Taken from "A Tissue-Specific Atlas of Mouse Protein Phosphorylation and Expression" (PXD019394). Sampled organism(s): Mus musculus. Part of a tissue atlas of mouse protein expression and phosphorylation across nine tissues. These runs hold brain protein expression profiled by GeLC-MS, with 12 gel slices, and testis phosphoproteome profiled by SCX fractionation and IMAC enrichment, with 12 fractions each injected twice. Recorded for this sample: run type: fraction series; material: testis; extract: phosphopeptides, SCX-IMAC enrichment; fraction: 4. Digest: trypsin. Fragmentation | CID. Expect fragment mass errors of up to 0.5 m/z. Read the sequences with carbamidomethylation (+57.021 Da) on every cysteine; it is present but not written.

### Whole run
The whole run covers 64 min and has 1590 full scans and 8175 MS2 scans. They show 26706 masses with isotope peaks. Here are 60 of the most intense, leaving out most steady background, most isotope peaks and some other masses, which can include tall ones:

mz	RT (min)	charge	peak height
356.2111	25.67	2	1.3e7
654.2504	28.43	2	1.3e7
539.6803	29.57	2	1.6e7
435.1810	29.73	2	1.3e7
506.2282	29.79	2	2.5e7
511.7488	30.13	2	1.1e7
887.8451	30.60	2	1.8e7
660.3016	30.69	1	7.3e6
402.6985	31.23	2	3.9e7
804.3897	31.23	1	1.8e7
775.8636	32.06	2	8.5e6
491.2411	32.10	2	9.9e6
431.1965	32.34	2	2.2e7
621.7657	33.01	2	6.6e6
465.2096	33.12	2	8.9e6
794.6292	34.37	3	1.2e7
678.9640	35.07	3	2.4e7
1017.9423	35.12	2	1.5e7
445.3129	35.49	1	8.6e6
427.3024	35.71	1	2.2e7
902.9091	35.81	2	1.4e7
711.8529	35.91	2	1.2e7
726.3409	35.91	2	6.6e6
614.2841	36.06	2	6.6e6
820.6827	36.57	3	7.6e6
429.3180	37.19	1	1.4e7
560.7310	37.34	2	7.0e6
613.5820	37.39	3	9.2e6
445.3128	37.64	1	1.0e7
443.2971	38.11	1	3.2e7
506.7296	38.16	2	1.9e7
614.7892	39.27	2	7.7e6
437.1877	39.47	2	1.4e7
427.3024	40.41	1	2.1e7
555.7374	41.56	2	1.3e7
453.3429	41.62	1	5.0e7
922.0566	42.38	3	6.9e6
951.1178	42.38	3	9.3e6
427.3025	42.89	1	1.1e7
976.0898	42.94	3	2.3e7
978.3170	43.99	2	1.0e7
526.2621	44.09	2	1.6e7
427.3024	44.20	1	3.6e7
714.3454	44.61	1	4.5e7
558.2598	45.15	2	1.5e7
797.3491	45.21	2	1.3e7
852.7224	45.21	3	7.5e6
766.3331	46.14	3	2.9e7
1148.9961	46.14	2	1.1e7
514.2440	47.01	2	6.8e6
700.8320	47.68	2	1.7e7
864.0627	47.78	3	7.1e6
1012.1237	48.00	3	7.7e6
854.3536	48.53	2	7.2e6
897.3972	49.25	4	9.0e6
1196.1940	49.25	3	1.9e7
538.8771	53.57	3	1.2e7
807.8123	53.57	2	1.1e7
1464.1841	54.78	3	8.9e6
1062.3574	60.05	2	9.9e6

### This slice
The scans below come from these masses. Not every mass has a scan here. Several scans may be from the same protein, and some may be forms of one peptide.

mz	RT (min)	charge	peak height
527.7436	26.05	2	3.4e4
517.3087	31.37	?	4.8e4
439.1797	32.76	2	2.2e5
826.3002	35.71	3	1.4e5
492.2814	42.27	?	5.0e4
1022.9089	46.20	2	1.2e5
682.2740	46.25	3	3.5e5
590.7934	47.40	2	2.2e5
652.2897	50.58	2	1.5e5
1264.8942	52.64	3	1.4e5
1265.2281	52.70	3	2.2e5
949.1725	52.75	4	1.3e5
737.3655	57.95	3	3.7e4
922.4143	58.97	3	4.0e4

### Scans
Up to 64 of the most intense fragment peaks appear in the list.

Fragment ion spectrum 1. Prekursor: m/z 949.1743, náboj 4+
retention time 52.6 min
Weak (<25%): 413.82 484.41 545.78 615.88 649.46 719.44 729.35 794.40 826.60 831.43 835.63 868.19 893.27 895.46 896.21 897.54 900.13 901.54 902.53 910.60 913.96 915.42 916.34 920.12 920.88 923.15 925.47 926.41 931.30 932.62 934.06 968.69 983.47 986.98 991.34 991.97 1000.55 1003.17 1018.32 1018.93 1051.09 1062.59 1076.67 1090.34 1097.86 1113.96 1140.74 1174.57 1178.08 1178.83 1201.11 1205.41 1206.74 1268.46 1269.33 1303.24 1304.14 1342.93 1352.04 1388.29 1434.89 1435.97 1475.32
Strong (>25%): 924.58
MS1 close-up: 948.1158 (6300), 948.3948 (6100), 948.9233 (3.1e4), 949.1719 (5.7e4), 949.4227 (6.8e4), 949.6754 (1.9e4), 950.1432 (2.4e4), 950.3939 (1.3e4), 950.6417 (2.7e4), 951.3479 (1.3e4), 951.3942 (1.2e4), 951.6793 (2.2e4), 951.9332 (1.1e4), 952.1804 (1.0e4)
Marked peaks: 413.82 y8++, 545.78 y10++, 826.60 y8, 895.46 y9-H3PO4, 897.54 b18-H2O++, 910.60 a9, 920.12 y28-H3PO4+++, 924.58 precursor-H3PO4++++, 991.34 y19++, 1000.55 y30+++, 1076.67 y32+++, 1303.24 b27-H3PO4++, 1475.32 b29-H2O++
First choice: LLEPLDLSGGDEDEGEAAGGPRGDNAS(+79.97)PS(+79.97)PSGTPLVR isolated at M+1
Confidence: 0.50
Alternative assignments: LLEPLDLS(+79.97)GGDEDEGEAAGGPRGDNASPS(+79.97)PSGTPLVR isolated at M+1 - 0.35; something else - 0.15
Source protein: Superkiller complex protein 2 (Skic2, Q6NZR5), if the peptide is right

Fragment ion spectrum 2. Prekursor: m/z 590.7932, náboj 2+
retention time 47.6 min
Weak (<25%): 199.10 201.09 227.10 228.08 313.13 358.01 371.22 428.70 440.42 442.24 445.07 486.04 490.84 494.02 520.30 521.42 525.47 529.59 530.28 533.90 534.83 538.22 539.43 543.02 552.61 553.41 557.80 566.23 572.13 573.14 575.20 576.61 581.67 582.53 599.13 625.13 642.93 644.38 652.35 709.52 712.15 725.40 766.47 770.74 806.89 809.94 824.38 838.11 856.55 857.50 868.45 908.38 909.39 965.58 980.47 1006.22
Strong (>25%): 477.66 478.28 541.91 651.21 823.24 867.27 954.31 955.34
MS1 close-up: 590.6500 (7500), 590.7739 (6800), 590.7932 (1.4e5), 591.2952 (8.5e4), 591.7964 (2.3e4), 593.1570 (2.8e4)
Marked peaks: 199.10 a2, 227.10 b2, 371.22 y3, 428.70 y8-H3PO4++, 477.66 y8++, 530.28 b5, 538.22 y4, 541.91 precursor-H3PO4++, 553.41 y5-H3PO4, 651.21 y5, 652.35 y5 M+1, 725.40 y7-H3PO4, 766.47 y6, 823.24 y7, 824.38 y7 M+1, 856.55 y8-H3PO4, 857.50 y8-H3PO4 M+1, 908.38 b9-H3PO4, 954.31 y8, 955.34 y8 M+1
First choice: LLMGDLS(+79.97)PVR
Confidence: 0.99
Source protein: ATP-binding cassette sub-family F member 3 (Abcf3, Q8K268)

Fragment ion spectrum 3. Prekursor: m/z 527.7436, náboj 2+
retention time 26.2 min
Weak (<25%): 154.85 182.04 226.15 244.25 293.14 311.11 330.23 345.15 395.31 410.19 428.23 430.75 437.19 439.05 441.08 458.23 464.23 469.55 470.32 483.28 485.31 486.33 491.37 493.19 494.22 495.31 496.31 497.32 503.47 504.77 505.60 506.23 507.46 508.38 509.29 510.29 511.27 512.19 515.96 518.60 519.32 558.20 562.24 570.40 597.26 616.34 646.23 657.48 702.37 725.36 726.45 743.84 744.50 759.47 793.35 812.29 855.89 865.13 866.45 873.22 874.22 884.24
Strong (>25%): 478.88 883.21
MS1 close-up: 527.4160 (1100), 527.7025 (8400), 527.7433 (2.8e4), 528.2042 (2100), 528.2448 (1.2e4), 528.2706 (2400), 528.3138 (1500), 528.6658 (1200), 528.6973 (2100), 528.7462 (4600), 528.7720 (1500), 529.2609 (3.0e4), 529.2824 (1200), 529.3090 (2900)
Marked peaks: 182.04 y1, 293.14 y2-H2O, 311.11 y2, 439.05 y3, 458.23 b4, 518.60 precursor-H2O++, 597.26 y5, 616.34 b6, 725.36 y6, 744.50 b7, 812.29 y7, 873.22 b8, 874.22 b8 M+1, 883.21 y8, 884.24 y8 M+1
First choice: (+43.01)-KASQASQEY
Confidence: 0.90
Source protein: Histone H2AX (H2ax, P27661)

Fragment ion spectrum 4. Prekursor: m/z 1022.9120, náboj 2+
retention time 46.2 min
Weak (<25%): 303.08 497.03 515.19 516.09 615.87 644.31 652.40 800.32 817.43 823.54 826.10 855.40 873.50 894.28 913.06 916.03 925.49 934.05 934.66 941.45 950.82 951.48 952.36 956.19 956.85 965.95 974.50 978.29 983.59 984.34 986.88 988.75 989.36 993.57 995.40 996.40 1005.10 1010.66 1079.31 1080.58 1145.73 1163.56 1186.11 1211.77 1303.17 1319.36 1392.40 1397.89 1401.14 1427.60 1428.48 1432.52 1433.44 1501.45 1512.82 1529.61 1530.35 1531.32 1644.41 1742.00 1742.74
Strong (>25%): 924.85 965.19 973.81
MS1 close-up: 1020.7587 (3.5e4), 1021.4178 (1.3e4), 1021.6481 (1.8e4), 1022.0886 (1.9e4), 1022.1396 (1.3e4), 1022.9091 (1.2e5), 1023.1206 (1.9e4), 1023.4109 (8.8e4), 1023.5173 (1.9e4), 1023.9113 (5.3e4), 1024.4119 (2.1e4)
Marked peaks: 303.08 y2, 515.19 y4 or b5-H3PO4, 644.31 y5, 873.50 y14-H3PO4++, 894.28 y7, 956.85 y15-H2O++, 973.81 precursor-H3PO4++, 1005.10 b8-NH3, 1319.36 y10, 1501.45 y12-H3PO4, 1529.61 b13-H3PO4, 1530.35 b12, 1531.32 b12 M+1, 1644.41 b14-H3PO4, 1742.74 b14
First choice: NSLMS(+79.97)LS(+79.97)EEHLEPDQR
Confidence: 0.80
Alternative assignments: NS(+79.97)LMSLS(+79.97)EEHLEPDQR - 0.10; NS(+79.97)LMS(+79.97)LSEEHLEPDQR - 0.05
Source protein: A-kinase anchor protein 13 (Akap13, E9Q394)

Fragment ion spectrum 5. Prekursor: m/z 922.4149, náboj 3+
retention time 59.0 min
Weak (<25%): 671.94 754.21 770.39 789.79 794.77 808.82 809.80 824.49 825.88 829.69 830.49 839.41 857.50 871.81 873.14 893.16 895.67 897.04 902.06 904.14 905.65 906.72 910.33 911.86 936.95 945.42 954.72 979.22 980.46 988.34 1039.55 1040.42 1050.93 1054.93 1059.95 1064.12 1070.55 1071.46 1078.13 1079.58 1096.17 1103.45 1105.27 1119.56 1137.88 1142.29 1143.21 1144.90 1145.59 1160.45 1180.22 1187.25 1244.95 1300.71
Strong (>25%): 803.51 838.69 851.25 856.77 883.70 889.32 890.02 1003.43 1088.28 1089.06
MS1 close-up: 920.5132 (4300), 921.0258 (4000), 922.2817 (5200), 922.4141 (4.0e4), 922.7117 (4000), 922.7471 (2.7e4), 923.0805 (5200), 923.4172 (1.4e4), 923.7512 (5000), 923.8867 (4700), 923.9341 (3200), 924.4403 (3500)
Marked peaks: 803.51 y13++, 838.69 y14++, 857.50 b8-H2O, 889.32 y15++, 890.02 precursor-H3PO4+++, 897.04 y16-H3PO4++, 1003.43 y17++, 1050.93 y18-H2O++, 1059.95 y18++, 1088.28 y19++, 1144.90 y20++, 1244.95 y22++
First choice: LYSLLGIDLTAPSNNSS(+79.97)PRDS(+79.97)PCK
Confidence: 0.50
Alternative assignments: LYSLLGIDLTAPSNNS(+79.97)SPRDS(+79.97)PCK - 0.10; LYSLLGIDLTAPS(+79.97)NNSSPRDS(+79.97)PCK - 0.10; LYSLLGIDLTAPS(+79.97)NNSS(+79.97)PRDSPCK - 0.10; something else - 0.20
Source protein: Protein strawberry notch homolog 1 (Sbno1, Q689Z5), if the peptide is right

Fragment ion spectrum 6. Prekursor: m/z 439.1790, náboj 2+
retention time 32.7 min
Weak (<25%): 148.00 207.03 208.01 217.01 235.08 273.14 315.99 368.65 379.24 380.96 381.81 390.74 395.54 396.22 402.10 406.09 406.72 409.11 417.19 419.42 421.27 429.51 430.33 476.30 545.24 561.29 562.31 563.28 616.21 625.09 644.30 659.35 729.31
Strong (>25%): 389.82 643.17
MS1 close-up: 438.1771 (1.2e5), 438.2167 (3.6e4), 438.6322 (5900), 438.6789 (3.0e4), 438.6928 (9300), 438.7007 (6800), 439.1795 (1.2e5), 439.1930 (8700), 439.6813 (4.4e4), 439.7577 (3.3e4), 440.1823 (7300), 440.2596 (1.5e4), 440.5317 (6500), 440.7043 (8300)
Marked peaks: 207.03 a2, 235.08 b2, 389.82 precursor-H3PO4++, 402.10 b3, 476.30 y4, 545.24 y5-H3PO4, 643.17 y5, 644.30 y5 M+1
First choice: SFS(+79.97)PTMK
Confidence: 0.75
Alternative assignments: something else - 0.25
Source protein: Protein strawberry notch homolog 1 (Sbno1, Q689Z5), if the peptide is right

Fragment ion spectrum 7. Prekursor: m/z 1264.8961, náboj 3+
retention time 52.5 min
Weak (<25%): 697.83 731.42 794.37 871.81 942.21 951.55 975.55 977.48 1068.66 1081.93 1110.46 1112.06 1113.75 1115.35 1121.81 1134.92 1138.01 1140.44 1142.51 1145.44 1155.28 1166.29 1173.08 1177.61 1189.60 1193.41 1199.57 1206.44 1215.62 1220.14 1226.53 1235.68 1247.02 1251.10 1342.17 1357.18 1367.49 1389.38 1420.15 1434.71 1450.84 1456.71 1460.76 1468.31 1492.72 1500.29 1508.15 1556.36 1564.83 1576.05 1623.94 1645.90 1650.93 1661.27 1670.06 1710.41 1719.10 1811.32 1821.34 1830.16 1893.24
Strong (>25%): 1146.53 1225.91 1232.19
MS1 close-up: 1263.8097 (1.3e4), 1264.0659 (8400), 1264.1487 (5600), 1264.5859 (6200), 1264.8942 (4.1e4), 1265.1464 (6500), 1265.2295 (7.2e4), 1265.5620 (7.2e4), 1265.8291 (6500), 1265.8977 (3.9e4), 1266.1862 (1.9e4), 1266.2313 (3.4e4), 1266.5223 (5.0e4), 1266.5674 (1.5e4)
Marked peaks: 794.37 b7, 975.55 y9-H2O, 977.48 b10-H2O, 1110.46 b11, 1146.53 y23-H2O++ or y34+++, 1220.14 y24++, 1232.19 precursor-H3PO4+++, 1342.17 y26++, 1456.71 y29++, 1500.29 y30++, 1576.05 b31++, 1719.10 y34++
First choice: LLEPLDLSGGDEDEGEAAGGPRGDNAS(+79.97)PS(+79.97)PSGTPLVR
Confidence: 0.30
Alternative assignments: LLEPLDLSGGDEDEGEAAGGPRGDNAS(+79.97)PSPSGT(+79.97)PLVR - 0.10; LLEPLDLSGGDEDEGEAAGGPRGDNASPS(+79.97)PSGT(+79.97)PLVR - 0.10; LLEPLDLS(+79.97)GGDEDEGEAAGGPRGDNASPS(+79.97)PSGTPLVR - 0.10; something else - 0.40
Source protein: Superkiller complex protein 2 (Skic2, Q6NZR5), if the peptide is right

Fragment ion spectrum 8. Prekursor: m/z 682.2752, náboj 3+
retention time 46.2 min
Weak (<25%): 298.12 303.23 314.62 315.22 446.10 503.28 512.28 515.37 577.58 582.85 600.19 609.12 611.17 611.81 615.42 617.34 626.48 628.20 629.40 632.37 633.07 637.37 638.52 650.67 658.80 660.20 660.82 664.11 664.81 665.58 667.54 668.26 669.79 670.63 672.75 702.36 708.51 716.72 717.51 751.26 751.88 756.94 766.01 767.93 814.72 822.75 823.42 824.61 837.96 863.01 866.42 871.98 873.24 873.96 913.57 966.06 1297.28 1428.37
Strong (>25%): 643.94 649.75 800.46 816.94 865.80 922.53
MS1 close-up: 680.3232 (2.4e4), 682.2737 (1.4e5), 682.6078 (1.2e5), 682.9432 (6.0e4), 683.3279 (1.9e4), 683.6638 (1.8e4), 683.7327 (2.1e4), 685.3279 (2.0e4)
Marked peaks: 303.23 y2, 315.22 b3, 446.10 b4, 515.37 y4, 615.42 y14+++, 643.94 y5 or y15+++, 649.75 precursor-H3PO4+++, 660.20 y10++, 716.72 y11++ or b12-H3PO4++, 751.26 y12-H3PO4++, 756.94 b12-H2O++, 766.01 b12++, 800.46 y12++, 816.94 y13-H3PO4++, 822.75 b14-H3PO4++, 863.01 b14-H2O++, 865.80 y13++, 871.98 b14++, 873.24 y14-H3PO4++, 913.57 y14-H2O++, 922.53 y14++
First choice: NSLMS(+79.97)LS(+79.97)EEHLEPDQR
Confidence: 0.99
Source protein: A-kinase anchor protein 13 (Akap13, E9Q394)

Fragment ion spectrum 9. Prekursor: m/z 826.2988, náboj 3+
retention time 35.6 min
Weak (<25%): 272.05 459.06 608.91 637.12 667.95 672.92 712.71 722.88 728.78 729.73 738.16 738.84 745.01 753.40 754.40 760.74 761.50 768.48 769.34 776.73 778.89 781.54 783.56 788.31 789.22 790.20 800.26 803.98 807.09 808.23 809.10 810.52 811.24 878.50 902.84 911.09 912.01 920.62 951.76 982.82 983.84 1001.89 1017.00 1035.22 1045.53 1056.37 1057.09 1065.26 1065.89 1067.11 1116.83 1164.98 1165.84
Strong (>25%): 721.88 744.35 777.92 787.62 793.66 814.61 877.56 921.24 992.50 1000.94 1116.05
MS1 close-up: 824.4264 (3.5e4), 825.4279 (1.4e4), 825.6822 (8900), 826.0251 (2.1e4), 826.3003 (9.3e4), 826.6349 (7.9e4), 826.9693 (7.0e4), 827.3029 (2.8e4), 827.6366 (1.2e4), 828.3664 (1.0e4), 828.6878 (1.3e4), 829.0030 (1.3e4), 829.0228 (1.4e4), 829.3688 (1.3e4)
Marked peaks: 272.05 y2, 459.06 b4-H2O, 637.12 b5, 672.92 y11-H3PO4++, 712.71 y11-H2O++, 721.88 y11++, 744.35 y18+++, 777.92 y13-H3PO4++ or y12++, 788.31 y19+++, 793.66 precursor-H3PO4+++, 877.56 y14++, 902.84 b16-H3PO4++, 912.01 y15-H2O++, 921.24 y15++, 1000.94 y16++, 1035.22 b9, 1056.37 y17-H2O++, 1065.26 y17++, 1116.05 y18++
First choice: DMTECSTPLPEDCS(+79.97)PTHS(+79.97)PR
Confidence: 0.70
Alternative assignments: DMTECSTPLPEDCS(+79.97)PT(+79.97)HSPR - 0.20; DMTECSTPLPEDCSPT(+79.97)HS(+79.97)PR - 0.05
Source protein: A-kinase anchor protein 13 (Akap13, E9Q394)

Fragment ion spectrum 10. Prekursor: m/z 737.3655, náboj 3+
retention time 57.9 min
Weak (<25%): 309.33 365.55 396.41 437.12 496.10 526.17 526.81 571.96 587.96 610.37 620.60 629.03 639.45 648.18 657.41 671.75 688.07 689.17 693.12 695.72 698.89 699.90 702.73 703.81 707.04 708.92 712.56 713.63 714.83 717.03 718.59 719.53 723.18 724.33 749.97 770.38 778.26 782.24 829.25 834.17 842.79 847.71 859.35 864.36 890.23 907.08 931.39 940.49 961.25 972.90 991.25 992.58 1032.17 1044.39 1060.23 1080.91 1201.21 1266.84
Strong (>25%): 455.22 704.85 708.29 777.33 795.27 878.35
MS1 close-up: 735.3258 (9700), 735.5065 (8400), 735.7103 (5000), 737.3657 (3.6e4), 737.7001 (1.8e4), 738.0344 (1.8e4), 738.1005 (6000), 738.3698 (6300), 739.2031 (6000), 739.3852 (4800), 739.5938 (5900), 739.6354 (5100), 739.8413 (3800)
Marked peaks: 455.22 y5, 526.17 y6, 526.81 y11++, 610.37 y12++, 657.41 y7, 671.75 b14-H3PO4++, 704.85 precursor-H3PO4+++, 708.29 y14++, 724.33 b7, 770.38 y8, 777.33 b15++ or b8-H2O, 795.27 b8, 829.25 b17-H3PO4++, 842.79 b16++, 878.35 b17++, 991.25 b10 or y19-H2O++
First choice: GPGWVNLAPVS(+79.97)PGQLMAPGPGK
Confidence: 0.90
Source protein: Septin-9 (Septin12, A0A2R8VJU7)

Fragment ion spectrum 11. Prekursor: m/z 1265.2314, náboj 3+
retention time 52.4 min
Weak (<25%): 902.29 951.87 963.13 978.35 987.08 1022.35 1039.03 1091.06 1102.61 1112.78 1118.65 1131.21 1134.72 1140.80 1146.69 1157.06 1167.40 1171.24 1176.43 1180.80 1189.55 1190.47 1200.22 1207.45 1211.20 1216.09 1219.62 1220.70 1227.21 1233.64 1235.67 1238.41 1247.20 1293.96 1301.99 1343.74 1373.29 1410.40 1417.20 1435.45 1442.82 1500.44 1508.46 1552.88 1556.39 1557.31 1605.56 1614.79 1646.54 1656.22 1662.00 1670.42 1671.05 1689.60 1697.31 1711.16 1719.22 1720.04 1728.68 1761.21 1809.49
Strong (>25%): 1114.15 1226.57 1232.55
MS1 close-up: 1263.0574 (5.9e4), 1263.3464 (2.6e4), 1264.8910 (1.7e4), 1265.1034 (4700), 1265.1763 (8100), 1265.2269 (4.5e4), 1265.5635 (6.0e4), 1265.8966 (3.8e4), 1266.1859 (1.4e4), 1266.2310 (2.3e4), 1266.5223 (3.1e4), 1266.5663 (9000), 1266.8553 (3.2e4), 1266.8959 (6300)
Marked peaks: 987.08 y20++, 1114.15 y33+++ or y34-H3PO4+++, 1131.21 y24-H3PO4++, 1146.69 y34+++, 1171.24 y24-H2O++, 1190.47 b11, 1216.09 b24++, 1232.55 precursor-H3PO4+++, 1719.22 y34++
First choice: LLEPLDLS(+79.97)GGDEDEGEAAGGPRGDNAS(+79.97)PSPSGTPLVR isolated at M+1
Confidence: 0.30
Alternative assignments: LLEPLDLS(+79.97)GGDEDEGEAAGGPRGDNASPS(+79.97)PSGTPLVR isolated at M+1 - 0.25; LLEPLDLS(+79.97)GGDEDEGEAAGGPRGDNASPSPSGT(+79.97)PLVR isolated at M+1 - 0.20; LLEPLDLS(+79.97)GGDEDEGEAAGGPRGDNASPSPS(+79.97)GTPLVR isolated at M+1 - 0.05; something else - 0.20
Source protein: Superkiller complex protein 2 (Skic2, Q6NZR5), if the peptide is right

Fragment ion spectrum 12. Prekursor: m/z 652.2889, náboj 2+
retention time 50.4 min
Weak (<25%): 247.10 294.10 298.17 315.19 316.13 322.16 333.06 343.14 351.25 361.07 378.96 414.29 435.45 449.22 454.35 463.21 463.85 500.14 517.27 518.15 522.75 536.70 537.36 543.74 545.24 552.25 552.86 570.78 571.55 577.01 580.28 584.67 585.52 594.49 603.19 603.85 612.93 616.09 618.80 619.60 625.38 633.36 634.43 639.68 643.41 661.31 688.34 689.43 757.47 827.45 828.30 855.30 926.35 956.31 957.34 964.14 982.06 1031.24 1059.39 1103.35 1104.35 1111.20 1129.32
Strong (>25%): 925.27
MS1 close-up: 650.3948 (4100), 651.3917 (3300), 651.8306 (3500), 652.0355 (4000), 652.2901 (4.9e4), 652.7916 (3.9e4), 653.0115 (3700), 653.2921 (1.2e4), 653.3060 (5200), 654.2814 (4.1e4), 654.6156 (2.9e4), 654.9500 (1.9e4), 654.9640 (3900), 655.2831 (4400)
Marked peaks: 322.16 y2, 351.25 a4, 361.07 b4-H2O, 378.96 b4, 414.29 y7-H3PO4++, 463.21 y7++, 536.70 y8++, 545.24 b6-H3PO4, 580.28 y9++, 603.19 precursor-H3PO4++, 643.41 precursor-H2O++, 661.31 y5, 827.45 y7-H3PO4, 925.27 y7, 926.35 y7 M+1, 1129.32 b10
First choice: GSSFPS(+79.97)PELFR
Confidence: 0.99
Source protein: Meiosis-specific kinetochore protein (Meikin, Q5F2C3)

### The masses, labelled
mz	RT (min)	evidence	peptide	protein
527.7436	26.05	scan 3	(+43.01)-KASQASQEY	H2ax
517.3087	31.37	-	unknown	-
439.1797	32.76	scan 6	SFS(+79.97)PTMK (uncertain)	Sbno1, if the peptide is right
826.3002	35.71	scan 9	DMTECSTPLPEDCS(+79.97)PTHS(+79.97)PR (site uncertain)	Akap13
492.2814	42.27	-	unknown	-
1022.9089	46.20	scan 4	NSLMS(+79.97)LS(+79.97)EEHLEPDQR (site uncertain)	Akap13
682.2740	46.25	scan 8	NSLMS(+79.97)LS(+79.97)EEHLEPDQR	Akap13
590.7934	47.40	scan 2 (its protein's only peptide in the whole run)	LLMGDLS(+79.97)PVR	Abcf3 (rests on one peptide)
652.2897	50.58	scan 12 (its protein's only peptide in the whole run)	GSSFPS(+79.97)PELFR	Meikin (rests on one peptide)
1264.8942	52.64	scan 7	LLEPLDLSGGDEDEGEAAGGPRGDNAS(+79.97)PS(+79.97)PSGTPLVR (only a guess)	Skic2, if the peptide is right
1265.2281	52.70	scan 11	LLEPLDLS(+79.97)GGDEDEGEAAGGPRGDNAS(+79.97)PSPSGTPLVR isolated at M+1 (only a guess)	Skic2, if the peptide is right
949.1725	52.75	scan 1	LLEPLDLSGGDEDEGEAAGGPRGDNAS(+79.97)PS(+79.97)PSGTPLVR isolated at M+1 (only a guess)	Skic2, if the peptide is right
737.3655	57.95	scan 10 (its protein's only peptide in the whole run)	GPGWVNLAPVS(+79.97)PGQLMAPGPGK	Septin12 (rests on one peptide)
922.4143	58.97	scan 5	LYSLLGIDLTAPSNNSS(+79.97)PRDS(+79.97)PCK (only a guess)	Sbno1, if the peptide is right

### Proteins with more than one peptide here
- Scans 4, 8 and 9: 2 peptides of A-kinase anchor protein 13 (Akap13, E9Q394). These scans cover residues 1607-1622 and 2348-2367 of its 2776 residues.